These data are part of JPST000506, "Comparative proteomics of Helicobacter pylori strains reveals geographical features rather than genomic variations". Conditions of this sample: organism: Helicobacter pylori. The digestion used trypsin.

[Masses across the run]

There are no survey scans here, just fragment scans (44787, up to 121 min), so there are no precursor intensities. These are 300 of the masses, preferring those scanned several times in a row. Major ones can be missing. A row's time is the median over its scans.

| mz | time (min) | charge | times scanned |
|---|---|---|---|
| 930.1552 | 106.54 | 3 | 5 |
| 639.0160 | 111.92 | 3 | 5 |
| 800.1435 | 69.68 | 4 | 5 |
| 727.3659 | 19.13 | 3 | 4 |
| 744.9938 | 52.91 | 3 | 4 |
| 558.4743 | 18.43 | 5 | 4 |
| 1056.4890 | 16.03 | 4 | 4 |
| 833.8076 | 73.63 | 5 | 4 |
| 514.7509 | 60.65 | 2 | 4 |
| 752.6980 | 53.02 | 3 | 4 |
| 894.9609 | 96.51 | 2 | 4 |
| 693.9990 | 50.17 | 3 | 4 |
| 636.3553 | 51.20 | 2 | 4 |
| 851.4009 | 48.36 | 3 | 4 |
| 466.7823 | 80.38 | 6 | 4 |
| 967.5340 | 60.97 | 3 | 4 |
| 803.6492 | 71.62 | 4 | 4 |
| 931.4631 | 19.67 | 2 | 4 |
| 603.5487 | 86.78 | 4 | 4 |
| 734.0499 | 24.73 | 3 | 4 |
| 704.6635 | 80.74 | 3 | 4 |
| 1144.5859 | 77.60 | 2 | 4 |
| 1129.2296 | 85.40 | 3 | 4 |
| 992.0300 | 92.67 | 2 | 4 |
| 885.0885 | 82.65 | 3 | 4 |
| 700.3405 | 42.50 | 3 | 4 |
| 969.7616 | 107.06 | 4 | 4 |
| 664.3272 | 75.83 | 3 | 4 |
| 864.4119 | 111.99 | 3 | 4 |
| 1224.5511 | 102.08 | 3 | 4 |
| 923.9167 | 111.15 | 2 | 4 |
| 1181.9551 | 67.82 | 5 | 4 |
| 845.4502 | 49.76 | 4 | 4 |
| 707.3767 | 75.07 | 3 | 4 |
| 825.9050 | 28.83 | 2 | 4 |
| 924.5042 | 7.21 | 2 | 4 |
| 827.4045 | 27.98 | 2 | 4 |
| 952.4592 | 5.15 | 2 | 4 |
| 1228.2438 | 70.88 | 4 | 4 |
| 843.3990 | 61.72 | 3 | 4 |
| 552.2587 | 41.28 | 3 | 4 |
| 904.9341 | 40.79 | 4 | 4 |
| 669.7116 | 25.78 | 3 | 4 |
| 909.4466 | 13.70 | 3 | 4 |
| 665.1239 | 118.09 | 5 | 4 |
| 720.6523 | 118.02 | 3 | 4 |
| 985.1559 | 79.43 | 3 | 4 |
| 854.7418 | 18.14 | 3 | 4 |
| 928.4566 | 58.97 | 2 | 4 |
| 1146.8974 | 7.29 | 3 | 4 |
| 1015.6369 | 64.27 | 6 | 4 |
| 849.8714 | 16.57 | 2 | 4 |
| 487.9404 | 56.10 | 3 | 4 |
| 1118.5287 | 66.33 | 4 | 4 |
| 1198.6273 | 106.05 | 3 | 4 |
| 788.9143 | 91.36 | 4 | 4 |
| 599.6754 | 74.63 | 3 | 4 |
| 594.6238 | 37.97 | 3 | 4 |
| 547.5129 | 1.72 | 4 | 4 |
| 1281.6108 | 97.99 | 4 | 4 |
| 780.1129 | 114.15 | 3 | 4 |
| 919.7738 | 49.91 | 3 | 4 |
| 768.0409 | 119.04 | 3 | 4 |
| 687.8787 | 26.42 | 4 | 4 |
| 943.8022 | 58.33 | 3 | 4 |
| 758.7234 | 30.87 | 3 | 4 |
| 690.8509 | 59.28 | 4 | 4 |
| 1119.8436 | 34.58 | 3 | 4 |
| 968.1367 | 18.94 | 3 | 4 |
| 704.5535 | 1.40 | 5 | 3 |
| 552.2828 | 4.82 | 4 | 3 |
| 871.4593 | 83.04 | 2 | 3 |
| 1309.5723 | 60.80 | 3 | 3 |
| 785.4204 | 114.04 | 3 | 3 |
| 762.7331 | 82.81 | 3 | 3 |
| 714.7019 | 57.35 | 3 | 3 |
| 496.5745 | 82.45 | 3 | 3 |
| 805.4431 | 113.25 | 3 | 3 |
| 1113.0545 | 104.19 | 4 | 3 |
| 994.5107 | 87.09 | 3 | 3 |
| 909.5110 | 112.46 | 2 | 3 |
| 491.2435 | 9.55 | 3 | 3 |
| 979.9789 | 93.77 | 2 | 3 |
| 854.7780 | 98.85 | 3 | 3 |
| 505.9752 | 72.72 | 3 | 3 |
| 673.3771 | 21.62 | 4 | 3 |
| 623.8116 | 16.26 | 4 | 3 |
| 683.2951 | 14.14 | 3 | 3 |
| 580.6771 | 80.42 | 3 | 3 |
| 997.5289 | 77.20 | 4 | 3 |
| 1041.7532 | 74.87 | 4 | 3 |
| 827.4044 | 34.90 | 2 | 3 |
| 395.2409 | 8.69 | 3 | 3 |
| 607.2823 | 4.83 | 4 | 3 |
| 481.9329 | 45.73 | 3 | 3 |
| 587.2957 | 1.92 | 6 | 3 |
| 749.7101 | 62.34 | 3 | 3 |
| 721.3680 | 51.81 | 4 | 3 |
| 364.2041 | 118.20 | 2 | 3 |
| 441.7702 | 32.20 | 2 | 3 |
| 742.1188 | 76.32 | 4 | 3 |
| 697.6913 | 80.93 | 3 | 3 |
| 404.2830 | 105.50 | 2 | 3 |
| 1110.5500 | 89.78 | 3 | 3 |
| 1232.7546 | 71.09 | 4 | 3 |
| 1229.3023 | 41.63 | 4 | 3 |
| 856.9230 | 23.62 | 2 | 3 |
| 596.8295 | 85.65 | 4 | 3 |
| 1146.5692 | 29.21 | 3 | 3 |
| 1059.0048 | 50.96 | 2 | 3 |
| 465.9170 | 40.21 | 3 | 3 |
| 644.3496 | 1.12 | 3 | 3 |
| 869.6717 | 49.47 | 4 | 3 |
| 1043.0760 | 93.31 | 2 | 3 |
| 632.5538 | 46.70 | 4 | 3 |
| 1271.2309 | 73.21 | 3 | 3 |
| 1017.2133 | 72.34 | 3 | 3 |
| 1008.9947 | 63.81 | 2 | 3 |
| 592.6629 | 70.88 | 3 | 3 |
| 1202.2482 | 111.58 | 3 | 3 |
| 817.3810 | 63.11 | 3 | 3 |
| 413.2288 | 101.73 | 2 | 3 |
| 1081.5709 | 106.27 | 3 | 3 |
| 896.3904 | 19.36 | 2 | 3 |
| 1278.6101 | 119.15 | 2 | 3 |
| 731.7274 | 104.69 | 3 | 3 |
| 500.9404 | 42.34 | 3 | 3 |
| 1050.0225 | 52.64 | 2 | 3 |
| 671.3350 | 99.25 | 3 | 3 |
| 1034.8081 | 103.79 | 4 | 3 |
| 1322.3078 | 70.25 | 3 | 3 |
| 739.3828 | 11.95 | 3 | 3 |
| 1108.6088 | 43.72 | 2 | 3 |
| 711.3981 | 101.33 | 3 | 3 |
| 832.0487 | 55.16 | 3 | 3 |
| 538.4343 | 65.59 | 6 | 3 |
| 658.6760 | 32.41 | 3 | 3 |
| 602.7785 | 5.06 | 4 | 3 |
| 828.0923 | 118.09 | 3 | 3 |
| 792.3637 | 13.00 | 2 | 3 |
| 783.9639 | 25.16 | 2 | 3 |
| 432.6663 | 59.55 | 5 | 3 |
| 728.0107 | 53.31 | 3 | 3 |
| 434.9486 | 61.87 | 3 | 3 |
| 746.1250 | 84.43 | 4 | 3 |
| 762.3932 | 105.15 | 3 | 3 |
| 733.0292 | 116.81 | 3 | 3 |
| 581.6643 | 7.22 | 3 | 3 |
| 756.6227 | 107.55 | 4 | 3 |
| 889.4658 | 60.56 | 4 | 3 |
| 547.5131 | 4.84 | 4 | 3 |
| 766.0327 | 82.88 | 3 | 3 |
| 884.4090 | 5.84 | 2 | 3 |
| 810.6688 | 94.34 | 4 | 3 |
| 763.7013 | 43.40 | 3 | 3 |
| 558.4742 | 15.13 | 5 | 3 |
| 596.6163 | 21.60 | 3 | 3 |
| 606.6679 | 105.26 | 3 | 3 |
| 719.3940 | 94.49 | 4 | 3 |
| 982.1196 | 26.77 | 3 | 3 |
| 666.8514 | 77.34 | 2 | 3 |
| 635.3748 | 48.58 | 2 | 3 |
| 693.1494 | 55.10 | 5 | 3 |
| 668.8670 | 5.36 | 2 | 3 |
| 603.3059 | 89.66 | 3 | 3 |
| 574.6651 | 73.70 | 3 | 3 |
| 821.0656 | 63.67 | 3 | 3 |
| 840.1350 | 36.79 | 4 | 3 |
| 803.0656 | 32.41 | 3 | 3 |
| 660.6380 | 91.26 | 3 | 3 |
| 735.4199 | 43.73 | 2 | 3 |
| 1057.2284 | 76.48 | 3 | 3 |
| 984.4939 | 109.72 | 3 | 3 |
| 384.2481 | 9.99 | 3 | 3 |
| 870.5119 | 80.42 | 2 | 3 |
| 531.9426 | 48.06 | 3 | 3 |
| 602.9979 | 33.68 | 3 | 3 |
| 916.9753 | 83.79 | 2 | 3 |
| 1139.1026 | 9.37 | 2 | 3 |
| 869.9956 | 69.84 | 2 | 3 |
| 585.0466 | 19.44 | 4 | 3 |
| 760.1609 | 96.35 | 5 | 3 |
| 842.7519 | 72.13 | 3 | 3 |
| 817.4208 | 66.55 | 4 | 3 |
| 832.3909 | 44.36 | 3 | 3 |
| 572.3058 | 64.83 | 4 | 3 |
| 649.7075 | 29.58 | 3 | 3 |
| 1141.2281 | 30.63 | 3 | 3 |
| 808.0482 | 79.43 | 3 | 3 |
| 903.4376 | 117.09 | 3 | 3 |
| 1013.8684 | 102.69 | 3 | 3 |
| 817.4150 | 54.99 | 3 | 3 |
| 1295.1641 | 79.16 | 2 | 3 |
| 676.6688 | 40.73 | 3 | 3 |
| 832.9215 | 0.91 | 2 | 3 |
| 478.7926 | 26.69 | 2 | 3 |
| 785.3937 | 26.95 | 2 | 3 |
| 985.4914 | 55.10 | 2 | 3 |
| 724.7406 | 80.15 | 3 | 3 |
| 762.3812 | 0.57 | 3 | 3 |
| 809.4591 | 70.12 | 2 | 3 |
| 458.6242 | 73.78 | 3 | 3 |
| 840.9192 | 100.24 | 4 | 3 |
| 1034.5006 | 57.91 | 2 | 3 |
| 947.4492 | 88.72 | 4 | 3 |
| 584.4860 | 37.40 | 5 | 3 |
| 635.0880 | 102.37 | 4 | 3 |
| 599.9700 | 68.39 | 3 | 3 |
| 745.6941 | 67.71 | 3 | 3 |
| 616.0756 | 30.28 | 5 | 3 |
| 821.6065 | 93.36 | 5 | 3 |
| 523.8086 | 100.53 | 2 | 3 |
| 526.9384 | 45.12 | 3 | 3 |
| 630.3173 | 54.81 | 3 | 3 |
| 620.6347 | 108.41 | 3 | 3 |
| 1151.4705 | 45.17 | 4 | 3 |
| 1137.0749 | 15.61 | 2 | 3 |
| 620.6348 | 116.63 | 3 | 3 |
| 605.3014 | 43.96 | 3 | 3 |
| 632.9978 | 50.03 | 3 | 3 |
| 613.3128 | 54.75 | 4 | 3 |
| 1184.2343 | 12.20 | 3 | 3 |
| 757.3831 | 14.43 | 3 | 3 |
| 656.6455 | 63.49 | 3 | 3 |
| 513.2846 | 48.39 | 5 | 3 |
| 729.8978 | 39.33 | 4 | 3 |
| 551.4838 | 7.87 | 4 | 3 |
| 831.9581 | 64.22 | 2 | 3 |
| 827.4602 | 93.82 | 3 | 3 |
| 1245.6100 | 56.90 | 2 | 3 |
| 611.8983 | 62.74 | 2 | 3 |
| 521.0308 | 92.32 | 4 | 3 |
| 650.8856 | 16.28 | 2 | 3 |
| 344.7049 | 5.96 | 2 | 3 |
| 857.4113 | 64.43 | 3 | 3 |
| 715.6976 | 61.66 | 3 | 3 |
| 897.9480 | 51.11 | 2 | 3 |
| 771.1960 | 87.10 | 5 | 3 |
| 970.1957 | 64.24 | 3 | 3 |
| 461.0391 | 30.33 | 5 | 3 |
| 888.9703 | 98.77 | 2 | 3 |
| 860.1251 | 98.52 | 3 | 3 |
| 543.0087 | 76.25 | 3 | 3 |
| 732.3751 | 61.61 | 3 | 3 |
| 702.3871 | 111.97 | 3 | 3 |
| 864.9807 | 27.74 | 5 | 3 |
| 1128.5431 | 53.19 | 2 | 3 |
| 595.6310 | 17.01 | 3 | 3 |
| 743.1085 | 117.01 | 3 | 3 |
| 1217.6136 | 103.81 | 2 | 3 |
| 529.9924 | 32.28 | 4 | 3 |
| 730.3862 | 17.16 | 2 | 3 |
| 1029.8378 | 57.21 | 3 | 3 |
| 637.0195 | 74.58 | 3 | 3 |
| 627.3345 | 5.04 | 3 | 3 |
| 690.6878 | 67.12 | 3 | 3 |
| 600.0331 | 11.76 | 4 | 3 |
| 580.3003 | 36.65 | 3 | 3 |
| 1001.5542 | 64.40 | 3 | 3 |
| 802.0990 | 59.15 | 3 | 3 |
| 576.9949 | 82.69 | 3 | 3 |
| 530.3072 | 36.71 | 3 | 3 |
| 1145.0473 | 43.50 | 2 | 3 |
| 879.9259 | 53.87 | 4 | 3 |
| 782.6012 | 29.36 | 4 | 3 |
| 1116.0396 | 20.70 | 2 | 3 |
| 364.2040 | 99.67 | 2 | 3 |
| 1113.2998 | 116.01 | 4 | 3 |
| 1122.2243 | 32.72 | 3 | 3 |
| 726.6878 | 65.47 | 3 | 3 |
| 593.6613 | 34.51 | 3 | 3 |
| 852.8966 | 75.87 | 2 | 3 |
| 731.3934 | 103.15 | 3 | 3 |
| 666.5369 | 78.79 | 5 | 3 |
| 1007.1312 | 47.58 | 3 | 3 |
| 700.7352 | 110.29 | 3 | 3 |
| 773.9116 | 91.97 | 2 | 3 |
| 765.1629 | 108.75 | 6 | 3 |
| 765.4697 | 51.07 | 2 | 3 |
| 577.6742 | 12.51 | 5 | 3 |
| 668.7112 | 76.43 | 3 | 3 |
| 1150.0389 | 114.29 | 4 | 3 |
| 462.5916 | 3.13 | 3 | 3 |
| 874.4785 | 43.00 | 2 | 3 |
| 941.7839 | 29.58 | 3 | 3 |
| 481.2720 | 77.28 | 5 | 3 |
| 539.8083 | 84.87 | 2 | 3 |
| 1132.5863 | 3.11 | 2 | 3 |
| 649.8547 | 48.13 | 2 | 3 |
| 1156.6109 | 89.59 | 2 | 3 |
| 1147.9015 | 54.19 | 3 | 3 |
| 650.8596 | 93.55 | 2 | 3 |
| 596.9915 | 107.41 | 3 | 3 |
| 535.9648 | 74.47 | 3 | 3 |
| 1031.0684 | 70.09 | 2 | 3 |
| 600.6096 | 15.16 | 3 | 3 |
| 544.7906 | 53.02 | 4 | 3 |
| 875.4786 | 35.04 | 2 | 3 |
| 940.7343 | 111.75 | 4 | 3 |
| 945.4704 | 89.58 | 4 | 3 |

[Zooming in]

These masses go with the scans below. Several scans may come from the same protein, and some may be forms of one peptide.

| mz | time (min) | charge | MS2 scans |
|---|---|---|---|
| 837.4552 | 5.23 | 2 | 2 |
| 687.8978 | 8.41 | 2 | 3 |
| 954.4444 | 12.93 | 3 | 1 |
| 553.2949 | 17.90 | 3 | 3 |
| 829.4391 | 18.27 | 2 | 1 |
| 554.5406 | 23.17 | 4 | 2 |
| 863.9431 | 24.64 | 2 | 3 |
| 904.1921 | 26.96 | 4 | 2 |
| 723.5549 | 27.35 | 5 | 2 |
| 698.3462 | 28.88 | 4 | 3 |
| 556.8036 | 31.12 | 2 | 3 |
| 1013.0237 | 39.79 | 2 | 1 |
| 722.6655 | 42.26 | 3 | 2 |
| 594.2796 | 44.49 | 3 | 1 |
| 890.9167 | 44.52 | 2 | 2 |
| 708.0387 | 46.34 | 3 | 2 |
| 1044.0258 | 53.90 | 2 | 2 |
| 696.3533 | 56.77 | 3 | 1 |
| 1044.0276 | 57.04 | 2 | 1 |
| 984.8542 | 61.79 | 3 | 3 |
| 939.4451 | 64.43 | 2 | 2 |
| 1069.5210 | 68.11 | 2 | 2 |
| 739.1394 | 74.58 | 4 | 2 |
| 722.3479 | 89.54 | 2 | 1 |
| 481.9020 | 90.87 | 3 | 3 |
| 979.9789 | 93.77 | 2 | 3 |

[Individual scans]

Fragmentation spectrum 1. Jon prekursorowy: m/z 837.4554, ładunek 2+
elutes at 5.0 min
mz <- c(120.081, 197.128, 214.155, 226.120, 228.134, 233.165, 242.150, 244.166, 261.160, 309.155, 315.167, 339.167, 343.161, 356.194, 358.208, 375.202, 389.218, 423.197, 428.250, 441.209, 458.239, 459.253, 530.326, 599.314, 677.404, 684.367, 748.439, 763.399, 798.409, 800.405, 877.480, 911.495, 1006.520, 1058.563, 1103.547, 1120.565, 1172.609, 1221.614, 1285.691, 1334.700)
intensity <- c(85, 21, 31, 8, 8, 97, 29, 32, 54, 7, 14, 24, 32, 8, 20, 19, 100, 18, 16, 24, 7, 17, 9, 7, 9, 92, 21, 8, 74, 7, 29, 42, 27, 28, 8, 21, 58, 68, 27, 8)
Peak assignments: [(389.218, "b3"), (233.165, "a2"), (684.367, "y6"), (120.081, "immonium F"), (798.409, "y7"), (1172.609, "y10"), (261.160, "b2"), (911.495, "y8"), (244.166, "y2"), (214.155, "IQ-CO internal"), (242.150, "IQ internal"), (1058.563, "y9"), (1285.691, "y11"), (441.209, "NPQT internal"), (358.208, "y3"), (375.202, "INF internal"), (459.253, "y4"), (228.134, "IN internal"), (356.194, "QIN internal"), (226.120, "PQ internal"), (599.314, "b5-NH3")]
ID: FIQINFINPQTNPK
Reliability: 0.99

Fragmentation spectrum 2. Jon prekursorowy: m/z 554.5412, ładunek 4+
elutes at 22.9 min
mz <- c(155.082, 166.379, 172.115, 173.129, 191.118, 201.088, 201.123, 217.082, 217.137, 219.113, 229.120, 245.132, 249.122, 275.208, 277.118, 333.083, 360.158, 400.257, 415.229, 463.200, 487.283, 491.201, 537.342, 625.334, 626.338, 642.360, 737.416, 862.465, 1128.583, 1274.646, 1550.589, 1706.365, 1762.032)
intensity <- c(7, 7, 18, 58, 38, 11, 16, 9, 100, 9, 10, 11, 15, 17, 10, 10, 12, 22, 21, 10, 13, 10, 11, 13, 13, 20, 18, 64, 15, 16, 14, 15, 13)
Peak assignments: [(415.229, "b4"), (642.360, "b6"), (737.416, "y6"), (275.208, "y2"), (1274.646, "y10"), (625.334, "b6-NH3"), (537.342, "y4")]
ID: KSQALNVEAFENFAEYVKK
Reliability: 0.90

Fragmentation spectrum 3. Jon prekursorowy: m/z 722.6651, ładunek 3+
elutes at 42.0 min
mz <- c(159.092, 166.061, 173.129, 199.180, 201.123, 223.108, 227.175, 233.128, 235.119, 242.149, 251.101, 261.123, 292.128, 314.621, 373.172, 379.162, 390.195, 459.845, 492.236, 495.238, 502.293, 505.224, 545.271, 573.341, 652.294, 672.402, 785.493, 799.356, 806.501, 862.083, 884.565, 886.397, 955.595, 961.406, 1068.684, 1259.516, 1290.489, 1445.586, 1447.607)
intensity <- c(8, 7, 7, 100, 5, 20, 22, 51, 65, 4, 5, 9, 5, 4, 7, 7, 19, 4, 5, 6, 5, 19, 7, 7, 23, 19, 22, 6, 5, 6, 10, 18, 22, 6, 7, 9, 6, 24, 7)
Peak assignments: [(199.180, "a2"), (235.119, "PH internal"), (233.128, "PY-CO internal"), (1445.586, "y11"), (652.294, "y5"), (227.175, "b2"), (505.224, "y4"), (390.195, "y3"), (886.397, "y7"), (1259.516, "y10"), (261.123, "PY internal"), (159.092, "immonium W"), (373.172, "y3-NH3"), (799.356, "y6"), (495.238, "PYPH internal"), (961.406, "y15-H2O 2+")]
ID: LIPYPHWDEESFFDNEK
Reliability: 0.99

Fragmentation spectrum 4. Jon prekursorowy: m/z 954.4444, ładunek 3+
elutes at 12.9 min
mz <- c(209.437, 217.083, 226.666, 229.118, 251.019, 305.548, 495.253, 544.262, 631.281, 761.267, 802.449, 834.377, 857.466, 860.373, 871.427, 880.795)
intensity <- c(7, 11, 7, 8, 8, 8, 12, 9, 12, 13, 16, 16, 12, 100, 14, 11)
Peak assignments: [(860.373, "y8"), (631.281, "b6"), (857.466, "b8"), (217.083, "b2"), (544.262, "b5"), (229.118, "DL internal")]
ID: TDLDVSLLN(deam)GAGVDGLGSNTTPTNNDDGK
Reliability: 0.45
Lower-ranked matches: TDLDVSLLNGAGVDGLGSN(deam)TTPTNNDDGK (0.10)

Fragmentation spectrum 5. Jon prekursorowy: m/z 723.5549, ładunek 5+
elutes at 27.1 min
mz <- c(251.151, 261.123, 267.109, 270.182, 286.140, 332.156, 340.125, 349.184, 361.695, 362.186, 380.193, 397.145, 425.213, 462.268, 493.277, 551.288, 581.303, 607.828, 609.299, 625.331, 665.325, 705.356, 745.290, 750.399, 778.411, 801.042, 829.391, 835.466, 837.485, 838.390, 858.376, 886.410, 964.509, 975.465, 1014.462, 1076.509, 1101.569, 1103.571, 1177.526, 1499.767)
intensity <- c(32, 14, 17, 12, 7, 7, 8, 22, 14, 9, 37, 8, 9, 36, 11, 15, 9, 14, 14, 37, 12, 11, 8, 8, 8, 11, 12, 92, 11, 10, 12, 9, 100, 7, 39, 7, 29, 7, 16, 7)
Peak assignments: [(964.509, "y8"), (835.466, "y7"), (1014.462, "b10"), (625.331, "y5"), (380.193, "IHE internal"), (462.268, "y4"), (251.151, "IH internal"), (1101.569, "y9"), (349.184, "y3"), (267.109, "HE internal"), (1177.526, "b11"), (551.288, "y9 2+"), (607.828, "y10 2+"), (609.299, "b6"), (261.123, "PY internal"), (361.695, "y6 2+"), (829.391, "b8"), (270.182, "b3"), (705.356, "y6-NH3"), (493.277, "IHEL internal"), (886.410, "b9"), (581.303, "a6"), (397.145, "SDHG internal"), (750.399, "y13 2+"), (340.125, "SDH internal"), (332.156, "y3-NH3"), (286.140, "GLD internal")]
ID: GVISDHGYGQYFTHSTGHGIGLDIHELPYISSR
Reliability: 0.90

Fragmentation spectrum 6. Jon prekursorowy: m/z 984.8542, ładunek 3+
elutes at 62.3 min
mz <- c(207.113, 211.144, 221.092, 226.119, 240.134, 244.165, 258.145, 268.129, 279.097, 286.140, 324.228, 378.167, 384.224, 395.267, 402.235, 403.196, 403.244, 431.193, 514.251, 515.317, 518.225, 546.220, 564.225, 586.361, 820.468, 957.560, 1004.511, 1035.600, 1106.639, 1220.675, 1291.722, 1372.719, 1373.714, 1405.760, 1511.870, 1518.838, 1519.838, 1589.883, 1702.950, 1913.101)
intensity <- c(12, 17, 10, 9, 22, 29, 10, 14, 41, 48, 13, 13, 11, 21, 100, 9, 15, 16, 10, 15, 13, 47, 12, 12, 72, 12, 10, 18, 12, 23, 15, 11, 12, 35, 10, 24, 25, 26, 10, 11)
Peak assignments: [(402.235, "y4"), (820.468, "y8"), (286.140, "b3"), (546.220, "b5-H2O"), (279.097, "YD internal"), (1405.760, "y14"), (1589.883, "y16"), (1519.838, "y15 isotope"), (1518.838, "y15"), (1220.675, "y12"), (395.267, "PILA internal"), (1035.600, "y10"), (211.144, "PI internal"), (431.193, "b4-H2O"), (515.317, "y5"), (1291.722, "y13"), (268.129, "b3-H2O"), (378.167, "VYD internal"), (324.228, "PIL internal"), (564.225, "b5"), (586.361, "y6"), (1106.639, "y11"), (384.224, "y4-H2O"), (1913.101, "y19"), (258.145, "a3"), (1702.950, "y17")]
ID: EGVYDLSFEPILALNANASKPHALPSAK
Reliability: 0.99

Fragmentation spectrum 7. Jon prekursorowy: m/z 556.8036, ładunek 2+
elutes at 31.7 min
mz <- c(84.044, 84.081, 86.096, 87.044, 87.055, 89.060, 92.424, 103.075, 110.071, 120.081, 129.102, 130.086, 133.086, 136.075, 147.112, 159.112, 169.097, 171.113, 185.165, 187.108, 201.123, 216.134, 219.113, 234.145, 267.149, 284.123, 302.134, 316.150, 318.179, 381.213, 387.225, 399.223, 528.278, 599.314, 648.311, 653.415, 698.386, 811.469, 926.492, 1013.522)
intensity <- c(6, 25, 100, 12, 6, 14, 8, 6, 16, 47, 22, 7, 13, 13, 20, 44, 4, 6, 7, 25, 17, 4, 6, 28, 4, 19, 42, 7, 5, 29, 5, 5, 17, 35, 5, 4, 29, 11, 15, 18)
Peak assignments: [(86.096, "immonium L/I"), (120.081, "immonium F"), (159.112, "a2"), (302.134, "b3"), (599.314, "y5"), (381.213, "y3"), (698.386, "y6"), (234.145, "y2"), (84.081, "immonium K-NH3"), (187.108, "b2"), (129.102, "y1-H2O"), (147.112, "y1"), (284.123, "b3-H2O"), (1013.522, "y9"), (528.278, "y4"), (926.492, "y8"), (811.469, "y7"), (130.086, "y1-NH3"), (316.150, "SDL internal"), (219.113, "AF internal"), (171.113, "VA internal"), (399.223, "DLVA internal"), (318.179, "VAF internal"), (216.134, "y2-H2O"), (169.097, "b2-H2O")]
ID: VSDLVAFFSK
Reliability: 0.99

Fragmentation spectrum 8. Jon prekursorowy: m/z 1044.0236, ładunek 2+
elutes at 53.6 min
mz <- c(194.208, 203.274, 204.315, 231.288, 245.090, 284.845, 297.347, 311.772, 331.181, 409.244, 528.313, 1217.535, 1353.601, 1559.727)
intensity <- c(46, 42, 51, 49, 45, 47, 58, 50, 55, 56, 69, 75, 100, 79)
Peak assignments: [(1559.727, "y13"), (528.313, "b5"), (409.244, "y3")]
ID: KSQALNVEAFENFAEYVK
Reliability: 0.60

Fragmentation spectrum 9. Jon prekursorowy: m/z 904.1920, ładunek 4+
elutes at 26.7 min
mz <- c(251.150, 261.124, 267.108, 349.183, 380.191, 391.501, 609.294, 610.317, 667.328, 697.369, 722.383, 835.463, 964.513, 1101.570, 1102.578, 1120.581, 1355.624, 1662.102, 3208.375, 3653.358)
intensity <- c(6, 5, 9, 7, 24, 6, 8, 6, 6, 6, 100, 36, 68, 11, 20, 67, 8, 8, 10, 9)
Same neutral mass as scan 5, in a different charge state and at about the same time. Shared peaks include scan 5's b6, y3, y7, y8 and y9.
Peak assignments: [(722.383, "y6"), (964.513, "y8"), (835.463, "y7"), (380.191, "IHE internal"), (1101.570, "y9"), (267.108, "HE internal"), (609.294, "b6"), (349.183, "y3"), (251.150, "IH internal"), (261.124, "PY internal")]
ID: GVISDHGYGQYFTHSTGHGIGLDIHELPYISSR
Reliability: 0.60

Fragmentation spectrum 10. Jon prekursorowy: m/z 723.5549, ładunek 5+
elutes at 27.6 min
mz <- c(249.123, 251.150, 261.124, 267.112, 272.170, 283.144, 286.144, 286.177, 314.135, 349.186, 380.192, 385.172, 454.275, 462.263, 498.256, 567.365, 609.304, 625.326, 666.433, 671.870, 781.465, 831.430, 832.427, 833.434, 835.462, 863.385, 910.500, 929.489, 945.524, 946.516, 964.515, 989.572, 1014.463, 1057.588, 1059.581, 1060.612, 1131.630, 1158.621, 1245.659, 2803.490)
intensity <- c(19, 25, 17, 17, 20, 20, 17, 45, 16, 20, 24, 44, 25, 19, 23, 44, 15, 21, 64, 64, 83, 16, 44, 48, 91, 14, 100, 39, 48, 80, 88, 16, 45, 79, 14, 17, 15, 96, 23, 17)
The same precursor as scan 5. Recurring here: that scan's b6, b10, y3, y4, y5, y7 and y8.
Peak assignments: [(835.462, "y7"), (964.515, "y8"), (946.516, "y8-H2O"), (1014.463, "b10"), (380.192, "IHE internal"), (625.326, "y5"), (349.186, "y3"), (462.263, "y4"), (609.304, "b6")]
ID: GVISDHGYGQYFTHSTGHGIGLDIHELPYISSR
Reliability: 0.60

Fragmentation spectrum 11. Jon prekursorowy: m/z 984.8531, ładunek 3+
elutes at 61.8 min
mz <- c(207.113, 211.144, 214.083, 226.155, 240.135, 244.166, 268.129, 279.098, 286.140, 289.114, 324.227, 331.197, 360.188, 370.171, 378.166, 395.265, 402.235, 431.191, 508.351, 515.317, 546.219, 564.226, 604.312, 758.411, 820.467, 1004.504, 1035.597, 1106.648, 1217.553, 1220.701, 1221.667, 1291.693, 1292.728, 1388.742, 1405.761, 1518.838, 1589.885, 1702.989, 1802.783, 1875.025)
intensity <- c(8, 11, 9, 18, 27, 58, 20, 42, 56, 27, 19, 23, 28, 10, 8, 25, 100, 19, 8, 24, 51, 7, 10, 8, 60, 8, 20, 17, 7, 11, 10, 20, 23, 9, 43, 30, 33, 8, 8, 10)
The same precursor as scan 6. Recurring here: that scan's y4, y5, y8, y10, y11, y14, y15 and y16.
Peak assignments: [(402.235, "y4"), (820.467, "y8"), (286.140, "b3"), (546.219, "b5-H2O"), (1405.761, "y14"), (279.098, "YD internal"), (1589.885, "y16"), (1518.838, "y15"), (395.265, "PILA internal"), (515.317, "y5"), (1035.597, "y10"), (268.129, "b3-H2O"), (1291.693, "y13"), (324.227, "PIL internal"), (431.191, "b4-H2O"), (226.155, "KP internal"), (1106.648, "y11"), (211.144, "PI internal"), (1388.742, "y14-NH3"), (1702.989, "y17"), (378.166, "VYD internal"), (508.351, "PILAL internal"), (564.226, "b5")]
ID: EGVYDLSFEPILALNANASKPHALPSAK
Reliability: 0.90

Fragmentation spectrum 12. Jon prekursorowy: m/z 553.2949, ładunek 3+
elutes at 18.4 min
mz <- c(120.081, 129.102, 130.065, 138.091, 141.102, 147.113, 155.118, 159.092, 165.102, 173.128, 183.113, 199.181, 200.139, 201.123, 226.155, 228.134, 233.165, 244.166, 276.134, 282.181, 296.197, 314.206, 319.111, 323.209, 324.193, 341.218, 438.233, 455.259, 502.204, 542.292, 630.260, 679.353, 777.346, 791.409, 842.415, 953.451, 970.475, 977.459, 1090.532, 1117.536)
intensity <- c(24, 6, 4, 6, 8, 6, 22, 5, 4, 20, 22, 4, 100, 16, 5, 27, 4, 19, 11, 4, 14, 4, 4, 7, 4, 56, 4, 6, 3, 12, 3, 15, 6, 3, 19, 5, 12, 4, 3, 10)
Peak assignments: [(200.139, "a2"), (341.218, "b3"), (228.134, "b2"), (120.081, "immonium F"), (183.113, "LS-H2O internal"), (173.128, "LS-CO internal"), (842.415, "y7"), (244.166, "y2"), (201.123, "LS internal"), (679.353, "y6"), (296.197, "LLS-H2O internal"), (970.475, "y8"), (542.292, "y5"), (276.134, "FQ internal"), (1117.536, "y9"), (323.209, "b3-H2O"), (147.113, "y1"), (129.102, "y1-H2O"), (455.259, "y4"), (953.451, "y8-NH3"), (226.155, "y2-H2O"), (438.233, "y4-NH3"), (324.193, "b3-NH3"), (314.206, "LLS internal"), (502.204, "YHSN internal")]
ID: NLLSLFQYHSNPPK
Reliability: 0.99

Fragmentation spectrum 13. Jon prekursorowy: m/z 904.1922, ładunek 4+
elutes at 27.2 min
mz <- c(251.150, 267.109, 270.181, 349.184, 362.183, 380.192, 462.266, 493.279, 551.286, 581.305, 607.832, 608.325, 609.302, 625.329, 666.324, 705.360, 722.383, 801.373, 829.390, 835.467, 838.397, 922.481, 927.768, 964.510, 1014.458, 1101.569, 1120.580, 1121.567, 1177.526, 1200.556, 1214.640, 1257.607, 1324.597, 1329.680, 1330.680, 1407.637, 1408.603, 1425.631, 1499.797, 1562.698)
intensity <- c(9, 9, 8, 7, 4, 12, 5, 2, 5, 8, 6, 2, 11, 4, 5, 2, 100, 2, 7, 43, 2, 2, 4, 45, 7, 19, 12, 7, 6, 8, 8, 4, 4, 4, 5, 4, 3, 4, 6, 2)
The same neutral mass as scan 5, in a different charge state and at about the same time. The peaks in common include scan 5's y3, y4, y5, y7, y8, y9, y9 2+ and y10 2+.
Peak assignments: [(722.383, "y6"), (964.510, "y8"), (835.467, "y7"), (1101.569, "y9"), (380.192, "IHE internal"), (609.302, "b6"), (251.150, "IH internal"), (267.109, "HE internal"), (1200.556, "b23 2+"), (1214.640, "y10"), (270.181, "b3"), (581.305, "a6"), (1014.458, "b10"), (349.184, "y3"), (829.390, "b8"), (1499.797, "y13"), (1177.526, "b11"), (607.832, "y10 2+"), (1330.680, "y11 isotope"), (462.266, "y4"), (551.286, "y9 2+"), (666.324, "b7"), (625.329, "y5"), (1425.631, "b13"), (362.183, "IHE-H2O internal"), (1324.597, "b12"), (1329.680, "y11"), (1407.637, "b13-H2O"), (1408.603, "b13-NH3"), (705.360, "y6-NH3"), (493.279, "IHEL internal"), (838.397, "b24 3+"), (1562.698, "b14")]
ID: GVISDHGYGQYFTHSTGHGIGLDIHELPYISSR
Reliability: 0.99

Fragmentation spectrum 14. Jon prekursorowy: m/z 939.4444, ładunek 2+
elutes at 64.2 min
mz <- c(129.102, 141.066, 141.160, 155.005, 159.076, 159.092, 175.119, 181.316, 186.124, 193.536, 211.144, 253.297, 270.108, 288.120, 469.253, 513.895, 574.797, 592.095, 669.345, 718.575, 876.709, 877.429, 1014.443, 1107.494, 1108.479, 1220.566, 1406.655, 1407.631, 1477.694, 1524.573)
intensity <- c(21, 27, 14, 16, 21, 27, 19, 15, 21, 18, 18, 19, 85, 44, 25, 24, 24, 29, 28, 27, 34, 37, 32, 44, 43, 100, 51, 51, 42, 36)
Peak assignments: [(1220.566, "y10"), (270.108, "b3-H2O"), (1406.655, "y11"), (288.120, "b3"), (1107.494, "y9"), (1477.694, "y12"), (877.429, "y7"), (669.345, "y5"), (141.066, "b2-H2O"), (159.092, "immonium W"), (469.253, "y3"), (159.076, "b2"), (175.119, "y1")]
ID: ASEIAWLDDAHAEFFR
Reliability: 0.99

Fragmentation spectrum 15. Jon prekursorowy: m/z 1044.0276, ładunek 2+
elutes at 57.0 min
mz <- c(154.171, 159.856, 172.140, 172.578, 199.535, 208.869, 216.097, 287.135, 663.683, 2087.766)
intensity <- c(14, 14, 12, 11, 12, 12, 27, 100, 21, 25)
Peak assignments: [(287.135, "b3"), (216.097, "b2")]
ID: SQALNVEAFENFAEYVKK
Reliability: 0.60

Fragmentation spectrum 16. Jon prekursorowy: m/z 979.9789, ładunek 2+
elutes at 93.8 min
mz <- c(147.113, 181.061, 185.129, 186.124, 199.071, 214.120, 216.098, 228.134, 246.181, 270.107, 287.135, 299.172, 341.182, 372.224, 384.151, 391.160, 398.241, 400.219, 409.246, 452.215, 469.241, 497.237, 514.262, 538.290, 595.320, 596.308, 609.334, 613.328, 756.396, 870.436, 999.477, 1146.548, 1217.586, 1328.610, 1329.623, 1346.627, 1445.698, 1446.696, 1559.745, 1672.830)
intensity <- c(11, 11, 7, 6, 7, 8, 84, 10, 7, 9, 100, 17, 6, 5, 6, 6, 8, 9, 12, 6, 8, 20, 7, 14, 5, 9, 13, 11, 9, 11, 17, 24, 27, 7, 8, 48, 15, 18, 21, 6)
Peak assignments: [(287.135, "b3"), (216.098, "b2"), (1346.627, "y11"), (1217.586, "y10"), (1146.548, "y9"), (1559.745, "y13"), (497.237, "b5-NH3"), (1446.696, "y12 isotope"), (299.172, "ALN internal"), (999.477, "y8"), (1445.698, "y12"), (538.290, "y4"), (409.246, "y3"), (613.328, "b6"), (870.436, "y7"), (147.113, "y1"), (228.134, "LN internal"), (400.219, "b4"), (270.107, "b3-NH3"), (596.308, "b6-NH3"), (756.396, "y6"), (214.120, "NV internal"), (398.241, "ALNV internal"), (1329.623, "y11-H2O isotope"), (246.181, "y2"), (514.262, "b5"), (199.071, "b2-NH3"), (185.129, "AL internal"), (1328.610, "y11-H2O"), (186.124, "NV-CO internal"), (391.160, "FEN internal"), (1672.830, "y14"), (595.320, "b6-H2O"), (372.224, "a4")]
ID: SQALNVEAFENFAEYVK
Reliability: 0.99

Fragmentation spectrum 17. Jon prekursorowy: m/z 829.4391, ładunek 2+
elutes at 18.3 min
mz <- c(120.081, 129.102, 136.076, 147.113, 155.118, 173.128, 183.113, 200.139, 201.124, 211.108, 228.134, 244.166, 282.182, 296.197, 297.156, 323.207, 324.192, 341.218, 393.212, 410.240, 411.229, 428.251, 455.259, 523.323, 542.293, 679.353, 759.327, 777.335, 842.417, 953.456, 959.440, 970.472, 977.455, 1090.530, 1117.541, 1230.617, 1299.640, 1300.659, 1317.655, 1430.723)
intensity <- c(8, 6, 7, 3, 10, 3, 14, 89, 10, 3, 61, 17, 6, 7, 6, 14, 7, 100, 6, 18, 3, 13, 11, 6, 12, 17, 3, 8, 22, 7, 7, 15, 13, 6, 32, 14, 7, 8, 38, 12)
Same neutral mass as scan 12, in a different charge state and at about the same time. Shared peaks include that scan's y1, y2, y4, y5, y6, y7, y8 and y9.
Peak assignments: [(341.218, "b3"), (200.139, "a2"), (228.134, "b2"), (1317.655, "b11"), (1117.541, "y9"), (842.417, "y7"), (410.240, "b4-H2O"), (244.166, "y2"), (679.353, "y6"), (970.472, "y8"), (1230.617, "y10"), (323.207, "b3-H2O"), (183.113, "LS-H2O internal"), (428.251, "b4"), (542.293, "y5"), (455.259, "y4"), (201.124, "LS internal"), (120.081, "immonium F"), (324.192, "b3-NH3"), (136.076, "immonium Y"), (953.456, "y8-NH3"), (1299.640, "b11-H2O"), (129.102, "y1-H2O"), (523.323, "b5-H2O"), (147.113, "y1"), (211.108, "b2-NH3"), (173.128, "LS-CO internal")]
ID: NLLSLFQYHSNPPK
Reliability: 0.99

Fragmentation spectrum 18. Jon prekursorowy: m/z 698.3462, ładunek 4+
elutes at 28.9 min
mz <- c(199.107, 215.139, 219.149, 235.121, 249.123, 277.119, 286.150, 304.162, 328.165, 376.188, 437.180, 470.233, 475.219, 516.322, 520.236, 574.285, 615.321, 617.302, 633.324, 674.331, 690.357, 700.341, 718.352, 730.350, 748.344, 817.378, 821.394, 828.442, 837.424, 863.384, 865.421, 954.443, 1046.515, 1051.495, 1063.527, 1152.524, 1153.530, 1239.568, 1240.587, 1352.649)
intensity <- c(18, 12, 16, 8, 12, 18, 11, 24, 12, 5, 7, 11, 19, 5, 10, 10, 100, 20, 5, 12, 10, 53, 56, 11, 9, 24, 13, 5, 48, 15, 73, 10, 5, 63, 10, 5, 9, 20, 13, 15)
Peak assignments: [(615.321, "y5"), (865.421, "b7"), (1051.495, "y9"), (718.352, "b6"), (700.341, "b6-H2O"), (837.424, "a7"), (817.378, "y7"), (617.302, "b5"), (1239.568, "y11"), (475.219, "PTFE internal"), (277.119, "FE internal"), (199.107, "PT internal"), (1352.649, "y12"), (249.123, "FT internal"), (286.150, "b2"), (470.233, "b4"), (730.350, "y6"), (1063.527, "b9"), (574.285, "PTFEV internal"), (954.443, "y8"), (690.357, "a6"), (235.121, "PH internal"), (437.180, "PHSD internal"), (1152.524, "y10"), (376.188, "FEV internal")]
ID: REPSFTFPTFEVLSTPHSDPNTQR
Reliability: 0.99

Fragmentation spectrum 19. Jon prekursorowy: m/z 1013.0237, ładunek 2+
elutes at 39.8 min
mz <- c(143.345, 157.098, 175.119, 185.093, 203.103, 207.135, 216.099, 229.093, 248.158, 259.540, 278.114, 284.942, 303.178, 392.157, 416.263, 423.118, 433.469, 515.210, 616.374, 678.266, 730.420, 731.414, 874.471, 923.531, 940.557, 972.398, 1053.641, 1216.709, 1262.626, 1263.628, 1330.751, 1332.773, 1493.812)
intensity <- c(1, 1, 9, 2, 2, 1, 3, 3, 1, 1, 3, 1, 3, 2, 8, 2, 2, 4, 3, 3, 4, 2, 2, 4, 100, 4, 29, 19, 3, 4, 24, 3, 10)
Peak assignments: [(940.557, "y8"), (1053.641, "y9"), (1330.751, "y11"), (1216.709, "y10"), (1493.812, "y12"), (175.119, "y1"), (416.263, "y3"), (730.420, "y6"), (515.210, "b5-NH3"), (923.531, "y8-NH3"), (972.398, "b8"), (303.178, "y2"), (216.099, "TN internal"), (278.114, "NY internal"), (229.093, "NN internal"), (616.374, "y5"), (185.093, "b2-H2O"), (392.157, "NNY internal"), (203.103, "b2")]
ID: TTTNNYNYLPLNSILQR
Reliability: 0.99

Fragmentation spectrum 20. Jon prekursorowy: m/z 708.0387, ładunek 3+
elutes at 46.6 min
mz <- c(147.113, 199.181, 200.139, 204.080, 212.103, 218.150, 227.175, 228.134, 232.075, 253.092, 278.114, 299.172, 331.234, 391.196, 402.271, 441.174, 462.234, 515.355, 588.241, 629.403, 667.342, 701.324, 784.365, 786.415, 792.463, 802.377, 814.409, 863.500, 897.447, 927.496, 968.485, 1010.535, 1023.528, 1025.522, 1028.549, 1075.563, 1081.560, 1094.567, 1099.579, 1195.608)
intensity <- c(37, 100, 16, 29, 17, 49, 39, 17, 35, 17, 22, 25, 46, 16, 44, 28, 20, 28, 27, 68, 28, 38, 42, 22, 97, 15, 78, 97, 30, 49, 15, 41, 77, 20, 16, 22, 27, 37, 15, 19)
Peak assignments: [(199.181, "a2"), (792.463, "y7"), (863.500, "y8"), (814.409, "b7"), (1023.528, "y9"), (629.403, "y6"), (218.150, "y2"), (927.496, "b8"), (331.234, "y3"), (402.271, "y4"), (1010.535, "b9-H2O"), (227.175, "b2"), (147.113, "y1"), (1094.567, "y10"), (232.075, "AC(cam) internal"), (204.080, "AC(cam)-CO internal"), (515.355, "y5"), (441.174, "STHD internal"), (667.342, "b6"), (1081.560, "b10-H2O"), (299.172, "NLA internal"), (786.415, "a7"), (278.114, "YN internal"), (462.234, "AYNL internal"), (1195.608, "y11"), (228.134, "NL internal"), (253.092, "HD internal"), (391.196, "YNL internal"), (200.139, "y2-H2O"), (1028.549, "b9"), (1099.579, "b10")]
ID: IISTHDFLTAC(cam)AYNLALAK
Reliability: 0.99

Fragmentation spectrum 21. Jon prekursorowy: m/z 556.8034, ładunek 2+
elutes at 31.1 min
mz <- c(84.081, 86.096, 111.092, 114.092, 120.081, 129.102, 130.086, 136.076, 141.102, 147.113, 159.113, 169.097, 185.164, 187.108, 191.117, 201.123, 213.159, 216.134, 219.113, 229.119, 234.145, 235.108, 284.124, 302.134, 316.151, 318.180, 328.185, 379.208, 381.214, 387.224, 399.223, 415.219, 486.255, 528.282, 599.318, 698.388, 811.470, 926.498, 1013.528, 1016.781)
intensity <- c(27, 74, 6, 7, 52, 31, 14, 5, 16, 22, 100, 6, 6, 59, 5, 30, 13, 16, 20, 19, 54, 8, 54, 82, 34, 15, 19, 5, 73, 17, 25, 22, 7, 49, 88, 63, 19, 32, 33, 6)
Same precursor as scan 7. Recurring here: that scan's y2, y3, y4, y5, y6, y7, y8 and y9.
Peak assignments: [(159.113, "a2"), (599.318, "y5"), (302.134, "b3"), (86.096, "immonium L/I"), (381.214, "y3"), (698.388, "y6"), (187.108, "b2"), (284.124, "b3-H2O"), (234.145, "y2"), (120.081, "immonium F"), (528.282, "y4"), (316.151, "SDL internal"), (1013.528, "y9"), (926.498, "y8"), (129.102, "y1-H2O"), (201.123, "DL-CO internal"), (84.081, "immonium K-NH3"), (399.223, "DLVA internal"), (415.219, "b4"), (147.113, "y1"), (219.113, "AF internal"), (811.470, "y7"), (328.185, "DLV internal"), (229.119, "DL internal"), (387.224, "a4"), (216.134, "y2-H2O"), (318.180, "VAF internal"), (130.086, "y1-NH3"), (213.159, "LV internal"), (235.108, "FS internal"), (185.164, "LV-CO internal"), (169.097, "b2-H2O"), (191.117, "AF-CO internal")]
ID: VSDLVAFFSK
Reliability: 0.99

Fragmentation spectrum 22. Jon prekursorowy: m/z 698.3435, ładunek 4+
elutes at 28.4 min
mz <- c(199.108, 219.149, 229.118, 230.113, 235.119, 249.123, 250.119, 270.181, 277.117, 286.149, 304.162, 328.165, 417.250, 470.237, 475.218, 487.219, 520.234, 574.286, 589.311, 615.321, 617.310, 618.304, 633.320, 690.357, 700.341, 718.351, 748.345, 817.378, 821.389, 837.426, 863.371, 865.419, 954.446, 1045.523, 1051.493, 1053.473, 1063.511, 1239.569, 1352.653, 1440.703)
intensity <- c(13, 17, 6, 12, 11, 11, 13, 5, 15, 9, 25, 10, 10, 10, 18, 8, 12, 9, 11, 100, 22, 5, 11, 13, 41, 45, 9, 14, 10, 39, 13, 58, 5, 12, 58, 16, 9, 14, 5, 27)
The same precursor as scan 18. Recurring here: that scan's b7, b9, y5, y7, y8, y9, y11 and y12.
Peak assignments: [(615.321, "y5"), (1051.493, "y9"), (865.419, "b7"), (718.351, "b6"), (700.341, "b6-H2O"), (837.426, "a7"), (617.310, "b5"), (475.218, "PTFE internal"), (277.117, "FE internal"), (1239.569, "y11"), (817.378, "y7"), (199.108, "PT internal"), (690.357, "a6"), (1045.523, "b9-H2O"), (230.113, "TQ internal"), (235.119, "PH internal"), (589.311, "a5"), (249.123, "FT internal"), (470.237, "b4"), (1063.511, "b9"), (574.286, "PTFEV internal"), (286.149, "b2"), (229.118, "EV internal"), (954.446, "y8"), (1352.653, "y12")]
ID: REPSFTFPTFEVLSTPHSDPNTQR
Reliability: 0.99

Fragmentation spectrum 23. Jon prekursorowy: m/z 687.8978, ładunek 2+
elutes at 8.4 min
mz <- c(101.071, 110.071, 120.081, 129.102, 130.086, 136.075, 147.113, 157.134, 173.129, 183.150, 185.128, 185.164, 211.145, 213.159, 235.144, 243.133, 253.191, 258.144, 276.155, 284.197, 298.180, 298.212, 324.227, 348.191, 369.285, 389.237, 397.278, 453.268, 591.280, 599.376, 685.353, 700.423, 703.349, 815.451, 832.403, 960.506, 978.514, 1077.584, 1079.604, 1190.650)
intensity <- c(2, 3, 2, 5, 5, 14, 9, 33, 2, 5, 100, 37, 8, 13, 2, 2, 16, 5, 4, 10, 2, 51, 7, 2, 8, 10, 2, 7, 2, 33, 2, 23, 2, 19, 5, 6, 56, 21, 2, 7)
Peak assignments: [(185.128, "b2"), (978.514, "y8"), (298.212, "b3"), (185.164, "LV-CO internal"), (157.134, "a2"), (599.376, "y5"), (700.423, "y6"), (1077.584, "y9"), (815.451, "y7"), (136.075, "immonium Y"), (213.159, "LV internal"), (389.237, "y3"), (284.197, "ALV internal"), (147.113, "y1"), (211.145, "PL internal"), (369.285, "a4"), (453.268, "PLLE internal"), (324.227, "PLL internal"), (960.506, "y8-H2O"), (258.144, "y2-H2O"), (183.150, "PL-CO internal"), (129.102, "y1-H2O"), (130.086, "y1-NH3"), (276.155, "y2"), (243.133, "LE internal"), (397.278, "b4")]
ID: LALVYDTPLLEK
Reliability: 0.99

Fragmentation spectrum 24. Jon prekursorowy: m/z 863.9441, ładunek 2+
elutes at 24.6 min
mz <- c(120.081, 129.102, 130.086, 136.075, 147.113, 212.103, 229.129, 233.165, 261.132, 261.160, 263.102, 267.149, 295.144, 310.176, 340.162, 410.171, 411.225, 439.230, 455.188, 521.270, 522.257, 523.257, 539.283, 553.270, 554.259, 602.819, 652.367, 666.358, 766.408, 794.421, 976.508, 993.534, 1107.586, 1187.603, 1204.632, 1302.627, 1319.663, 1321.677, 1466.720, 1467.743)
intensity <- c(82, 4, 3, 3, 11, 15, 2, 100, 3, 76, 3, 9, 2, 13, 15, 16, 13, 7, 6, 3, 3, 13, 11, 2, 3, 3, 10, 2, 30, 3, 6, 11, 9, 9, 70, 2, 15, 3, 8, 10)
Peak assignments: [(233.165, "a2"), (120.081, "immonium F"), (261.160, "b2"), (1204.632, "y10"), (766.408, "y6"), (410.171, "FFD internal"), (340.162, "PNQ internal"), (212.103, "PN internal"), (1319.663, "y11"), (411.225, "y3"), (310.176, "y2"), (523.257, "b4"), (147.113, "y1"), (539.283, "y4"), (993.534, "y8"), (652.367, "y5"), (1107.586, "y9"), (1187.603, "y10-NH3"), (267.149, "FF-CO internal"), (1466.720, "y12"), (439.230, "PNQV internal"), (455.188, "DPNQ internal"), (976.508, "y8-NH3"), (129.102, "y1-H2O"), (522.257, "y4-NH3"), (602.819, "y10 2+"), (521.270, "y4-H2O"), (263.102, "FD internal"), (130.086, "y1-NH3"), (136.075, "immonium Y"), (553.270, "PNQVN internal"), (666.358, "PNQVNL internal"), (295.144, "FF internal"), (1302.627, "y11-NH3")]
ID: LFFDPNQVNLQTYK
Reliability: 0.99

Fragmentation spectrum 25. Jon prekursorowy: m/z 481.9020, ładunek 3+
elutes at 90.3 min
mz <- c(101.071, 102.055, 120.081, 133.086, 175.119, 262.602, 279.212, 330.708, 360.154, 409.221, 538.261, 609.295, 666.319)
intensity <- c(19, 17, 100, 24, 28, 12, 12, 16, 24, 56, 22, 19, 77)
Peak assignments: [(120.081, "immonium F"), (666.319, "y6"), (409.221, "y3"), (175.119, "y1"), (360.154, "PFD internal"), (538.261, "y4"), (609.295, "y5"), (102.055, "immonium E")]
ID: SPFDAFLGAEFSR
Reliability: 0.90

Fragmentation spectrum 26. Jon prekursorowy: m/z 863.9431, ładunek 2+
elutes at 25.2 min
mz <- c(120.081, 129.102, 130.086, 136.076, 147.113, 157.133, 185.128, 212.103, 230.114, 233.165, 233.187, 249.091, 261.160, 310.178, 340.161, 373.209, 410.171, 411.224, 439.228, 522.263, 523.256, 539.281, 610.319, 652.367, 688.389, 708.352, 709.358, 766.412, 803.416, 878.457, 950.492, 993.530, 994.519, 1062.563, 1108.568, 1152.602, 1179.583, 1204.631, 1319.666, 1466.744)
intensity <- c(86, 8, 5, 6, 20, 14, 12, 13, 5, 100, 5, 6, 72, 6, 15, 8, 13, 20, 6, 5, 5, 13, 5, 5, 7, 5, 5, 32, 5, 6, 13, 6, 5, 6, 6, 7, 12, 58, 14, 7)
Same precursor as scan 24. The peaks in common include scan 24's y3, y4, y5, y6, y8, y10, y11 and y12.
Peak assignments: [(233.165, "a2"), (120.081, "immonium F"), (261.160, "b2"), (1204.631, "y10"), (766.412, "y6"), (411.224, "y3"), (147.113, "y1"), (340.161, "PNQ internal"), (1319.666, "y11"), (539.281, "y4"), (410.171, "FFD internal"), (212.103, "PN internal"), (129.102, "y1-H2O"), (1466.744, "y12"), (993.530, "y8"), (310.178, "y2"), (136.076, "immonium Y"), (439.228, "PNQV internal"), (130.086, "y1-NH3"), (230.114, "QT internal"), (522.263, "y4-NH3"), (652.367, "y5"), (523.256, "b4")]
ID: LFFDPNQVNLQTYK
Reliability: 0.99

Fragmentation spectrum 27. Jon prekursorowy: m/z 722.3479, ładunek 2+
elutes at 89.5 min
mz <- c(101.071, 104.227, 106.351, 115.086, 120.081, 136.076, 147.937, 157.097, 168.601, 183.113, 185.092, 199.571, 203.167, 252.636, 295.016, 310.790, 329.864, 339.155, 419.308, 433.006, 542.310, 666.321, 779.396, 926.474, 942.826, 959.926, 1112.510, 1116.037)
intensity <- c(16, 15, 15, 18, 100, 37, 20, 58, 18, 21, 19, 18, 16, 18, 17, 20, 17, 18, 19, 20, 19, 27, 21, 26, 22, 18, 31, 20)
Peak assignments: [(120.081, "immonium F"), (157.097, "a2"), (666.321, "y6"), (926.474, "y8"), (779.396, "y7"), (185.092, "b2")]
ID: SPFDAFLGAEFSR
Reliability: 0.90

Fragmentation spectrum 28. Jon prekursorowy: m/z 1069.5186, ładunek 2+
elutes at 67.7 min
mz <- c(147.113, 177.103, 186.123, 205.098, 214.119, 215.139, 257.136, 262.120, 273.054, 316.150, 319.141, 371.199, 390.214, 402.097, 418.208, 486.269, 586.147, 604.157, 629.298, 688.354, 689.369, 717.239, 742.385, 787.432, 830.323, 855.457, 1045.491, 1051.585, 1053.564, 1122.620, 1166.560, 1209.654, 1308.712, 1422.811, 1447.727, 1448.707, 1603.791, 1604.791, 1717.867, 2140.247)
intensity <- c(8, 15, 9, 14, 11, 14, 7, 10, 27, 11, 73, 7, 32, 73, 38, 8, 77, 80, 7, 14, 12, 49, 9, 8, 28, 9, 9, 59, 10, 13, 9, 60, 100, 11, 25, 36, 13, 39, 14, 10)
Peak assignments: [(1308.712, "y12"), (604.157, "b5"), (586.147, "b5-H2O"), (402.097, "b3"), (1209.654, "y11"), (1051.585, "y9"), (717.239, "b6"), (830.323, "b7"), (273.054, "b2"), (1122.620, "y10"), (316.150, "SDL internal"), (742.385, "y6"), (855.457, "y7"), (147.113, "y1"), (371.199, "y3"), (629.298, "y5")]
ID: C(pyrocam)EESDLIVSAPVLLEEHSK
Reliability: 0.75

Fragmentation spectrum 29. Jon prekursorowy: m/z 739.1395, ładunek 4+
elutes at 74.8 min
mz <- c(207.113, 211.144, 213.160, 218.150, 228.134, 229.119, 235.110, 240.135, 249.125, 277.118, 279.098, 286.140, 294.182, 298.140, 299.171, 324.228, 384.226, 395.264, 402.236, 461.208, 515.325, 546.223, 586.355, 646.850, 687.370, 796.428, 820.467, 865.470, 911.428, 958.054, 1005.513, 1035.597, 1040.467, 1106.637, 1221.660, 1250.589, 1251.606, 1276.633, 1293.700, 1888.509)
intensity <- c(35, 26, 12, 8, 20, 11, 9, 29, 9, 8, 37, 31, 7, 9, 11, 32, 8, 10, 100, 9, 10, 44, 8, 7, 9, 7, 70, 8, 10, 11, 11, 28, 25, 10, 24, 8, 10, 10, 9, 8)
Relative to scan 6, this peptide measures about 0.99 Da heavier. The peaks in common include that scan's b3, y4, y5, y6, y8, y10 and y11. Moved by the same mass: scan 6's y12 to 1221.660.
Peak assignments: [(402.236, "y4"), (820.467, "y8"), (546.223, "b5-H2O"), (279.098, "YD internal"), (207.113, "SF-CO internal"), (324.228, "PIL internal"), (286.140, "b3"), (1035.597, "y10"), (211.144, "PI internal"), (1040.467, "b9"), (1221.660, "y12"), (228.134, "LN internal"), (299.171, "ALN internal"), (229.119, "DL internal"), (395.264, "PILA internal"), (1106.637, "y11"), (515.325, "y5"), (911.428, "b8"), (249.125, "FE-CO internal"), (235.110, "SF internal"), (1250.589, "b11"), (384.226, "y4-H2O"), (218.150, "y2"), (586.355, "y6"), (277.118, "FE internal"), (646.850, "y13 2+")]
ID: EGVYDLSFEPILALNAN(deam)ASKPHALPSAK
Reliability: 0.90

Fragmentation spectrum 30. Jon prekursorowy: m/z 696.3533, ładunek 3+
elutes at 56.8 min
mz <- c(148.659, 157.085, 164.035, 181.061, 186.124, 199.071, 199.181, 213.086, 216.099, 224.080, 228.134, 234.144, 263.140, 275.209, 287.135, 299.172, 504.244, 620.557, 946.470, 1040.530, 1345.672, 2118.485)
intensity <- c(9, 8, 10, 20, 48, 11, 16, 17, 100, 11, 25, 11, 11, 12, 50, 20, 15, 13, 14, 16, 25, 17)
Compared with scan 16, this peptide measures about 128.09 Da heavier. Recurring here: scan 16's b2 and b3. Shifted by that mass: that scan's y1 to 275.209 (y2 here), y10 to 1345.672 (y11 here).
Peak assignments: [(216.099, "b2"), (287.135, "b3"), (1345.672, "y11"), (228.134, "LN internal"), (299.172, "ALN internal"), (275.209, "y2"), (263.140, "YV internal"), (199.071, "b2-NH3")]
ID: SQALNVEAFENFAEYVKK
Reliability: 0.60

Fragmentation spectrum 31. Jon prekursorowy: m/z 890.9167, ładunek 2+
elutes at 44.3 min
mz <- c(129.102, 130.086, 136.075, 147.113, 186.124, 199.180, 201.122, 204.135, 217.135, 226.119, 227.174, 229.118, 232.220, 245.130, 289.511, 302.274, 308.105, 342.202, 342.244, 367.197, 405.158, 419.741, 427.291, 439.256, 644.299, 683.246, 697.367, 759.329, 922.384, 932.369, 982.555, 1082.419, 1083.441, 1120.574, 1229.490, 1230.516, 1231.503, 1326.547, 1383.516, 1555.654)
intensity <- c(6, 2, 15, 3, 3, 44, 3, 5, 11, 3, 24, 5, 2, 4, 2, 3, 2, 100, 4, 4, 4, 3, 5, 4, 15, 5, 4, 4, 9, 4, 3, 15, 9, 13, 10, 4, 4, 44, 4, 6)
Peak assignments: [(342.202, "b3"), (1326.547, "y11"), (199.180, "a2"), (227.174, "b2"), (136.075, "immonium Y"), (1082.419, "y9"), (644.299, "y6"), (217.135, "PF-CO internal"), (1229.490, "y10"), (922.384, "y8"), (129.102, "y1-H2O"), (229.118, "ID internal"), (204.135, "y2"), (683.246, "PFC(cam)YD internal"), (405.158, "PFC(cam) internal"), (759.329, "y7"), (367.197, "y3"), (245.130, "PF internal"), (439.256, "IDLP internal"), (147.113, "y1"), (201.122, "ID-CO internal"), (186.124, "y2-H2O"), (308.105, "FC(cam) internal"), (130.086, "y1-NH3")]
ID: IIDLPFC(cam)YDGGYYGK
Reliability: 0.99

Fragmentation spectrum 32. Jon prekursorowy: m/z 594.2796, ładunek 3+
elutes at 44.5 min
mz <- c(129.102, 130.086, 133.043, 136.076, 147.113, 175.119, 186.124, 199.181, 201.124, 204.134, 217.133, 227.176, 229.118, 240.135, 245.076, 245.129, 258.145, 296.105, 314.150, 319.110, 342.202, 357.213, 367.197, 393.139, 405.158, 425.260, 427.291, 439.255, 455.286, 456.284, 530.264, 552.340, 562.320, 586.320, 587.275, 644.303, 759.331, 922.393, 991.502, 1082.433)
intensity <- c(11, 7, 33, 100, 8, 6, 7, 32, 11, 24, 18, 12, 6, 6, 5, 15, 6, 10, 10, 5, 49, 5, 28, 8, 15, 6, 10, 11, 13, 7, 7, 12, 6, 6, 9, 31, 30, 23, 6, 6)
Same neutral mass as scan 31, at another charge and at about the same time. Shared peaks include scan 31's b3, y1, y2, y3, y6, y7, y8 and y9.
Peak assignments: [(136.076, "immonium Y"), (342.202, "b3"), (133.043, "immonium C(cam)"), (199.181, "a2"), (644.303, "y6"), (759.331, "y7"), (367.197, "y3"), (204.134, "y2"), (922.393, "y8"), (217.133, "PF-CO internal"), (245.129, "PF internal"), (405.158, "PFC(cam) internal"), (455.286, "b4"), (552.340, "b5"), (227.176, "b2"), (201.124, "ID-CO internal"), (129.102, "y1-H2O"), (439.255, "IDLP internal"), (427.291, "a4"), (147.113, "y1"), (393.139, "YDGG internal"), (130.086, "y1-NH3"), (530.264, "y4"), (186.124, "y2-H2O"), (1082.433, "y9"), (229.118, "ID internal")]
ID: IIDLPFC(cam)YDGGYYGK
Reliability: 0.99

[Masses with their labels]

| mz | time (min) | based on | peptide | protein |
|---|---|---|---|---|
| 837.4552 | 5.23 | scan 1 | FIQINFINPQTNPK | DUF5644 domain-containing protein (A0ABD7CCE0) |
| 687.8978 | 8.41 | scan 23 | LALVYDTPLLEK | Succinyldiaminopimelate transaminase (A0A7K1P1V2) |
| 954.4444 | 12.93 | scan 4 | TDLDVSLLN(deam)GAGVDGLGSNTTPTNNDDGK (only a guess) | Outer membrane protein (A0AAE7AR21), if the peptide is right |
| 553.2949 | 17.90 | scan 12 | NLLSLFQYHSNPPK | a variant or close relative of DUF5644 domain-containing protein (A0ABD7CCE0) |
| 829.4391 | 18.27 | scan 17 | NLLSLFQYHSNPPK | a variant or close relative of DUF5644 domain-containing protein (A0ABD7CCE0) |
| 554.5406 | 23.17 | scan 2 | KSQALNVEAFENFAEYVKK | HP_1037 |
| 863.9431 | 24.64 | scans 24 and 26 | LFFDPNQVNLQTYK | HP_1037 |
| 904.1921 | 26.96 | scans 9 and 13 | GVISDHGYGQYFTHSTGHGIGLDIHELPYISSR | a variant or close relative of HP_1037 |
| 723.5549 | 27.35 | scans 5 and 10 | GVISDHGYGQYFTHSTGHGIGLDIHELPYISSR | a variant or close relative of HP_1037 |
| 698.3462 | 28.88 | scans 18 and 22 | REPSFTFPTFEVLSTPHSDPNTQR | Outer membrane protein (A0AAE7AR21) |
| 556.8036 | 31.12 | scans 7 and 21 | VSDLVAFFSK | DUF5644 domain-containing protein (A0ABD7CCE0) |
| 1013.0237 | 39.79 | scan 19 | TTTNNYNYLPLNSILQR | Outer membrane protein (A0AAE7AR21) |
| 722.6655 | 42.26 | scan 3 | LIPYPHWDEESFFDNEK | Carbon-nitrogen hydrolase family protein (A0AAW8XDX6) |
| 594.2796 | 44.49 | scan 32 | IIDLPFC(cam)YDGGYYGK | a variant or close relative of DUF5644 domain-containing protein (A0ABD7CCE0) |
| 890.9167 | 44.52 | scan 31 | IIDLPFC(cam)YDGGYYGK | a variant or close relative of DUF5644 domain-containing protein (A0ABD7CCE0) |
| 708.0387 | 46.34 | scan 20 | IISTHDFLTAC(cam)AYNLALAK | DUF5644 domain-containing protein (A0ABD7CCE0) |
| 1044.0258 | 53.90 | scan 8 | KSQALNVEAFENFAEYVK (uncertain) | HP_1037, if the peptide is right |
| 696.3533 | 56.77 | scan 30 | SQALNVEAFENFAEYVKK (uncertain) | HP_1037, if the peptide is right |
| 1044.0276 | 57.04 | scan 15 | SQALNVEAFENFAEYVKK (uncertain) | HP_1037, if the peptide is right |
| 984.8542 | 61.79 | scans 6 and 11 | EGVYDLSFEPILALNANASKPHALPSAK | HP_1037 |
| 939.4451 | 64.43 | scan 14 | ASEIAWLDDAHAEFFR | a variant or close relative of Succinyldiaminopimelate transaminase (A0A7K1P1V2) |
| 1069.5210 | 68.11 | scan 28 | C(pyrocam)EESDLIVSAPVLLEEHSK (uncertain) | a variant or close relative of Carbon-nitrogen hydrolase family protein (A0AAW8XDX6), if the peptide is right |
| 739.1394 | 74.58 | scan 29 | EGVYDLSFEPILALNAN(deam)ASKPHALPSAK | HP_1037 |
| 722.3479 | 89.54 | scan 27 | SPFDAFLGAEFSR | DUF5644 domain-containing protein (A0ABD7CCE0) |
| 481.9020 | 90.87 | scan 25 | SPFDAFLGAEFSR | DUF5644 domain-containing protein (A0ABD7CCE0) |
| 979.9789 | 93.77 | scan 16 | SQALNVEAFENFAEYVK | HP_1037 |

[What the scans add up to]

- Scans 1, 7, 12, 17, 20, 21, 25, 27, 31 and 32: 6 peptides of DUF5644 domain-containing protein (HGK51_02260, A0ABD7CCE0) or of its close relatives.
- Scans 2, 5, 6, 11, 13, 16, 24, 26 and 29: 5 peptides of Aminopeptidase HP_1037 (HP_1037, O25681) or of its close relatives. Scans 8, 9, 10, 15 and 30 may belong here too.
- Scans 14 and 23: 2 peptides of Succinyldiaminopimelate transaminase (F7218_07455, A0A7K1P1V2) or of its close relatives.
- Scans 18, 19 and 22: 2 peptides of Outer membrane protein (HK440_04060, A0AAE7AR21). These scans cover residues 52-68 and 183-206 of its 698 residues. Scan 4 may belong here too.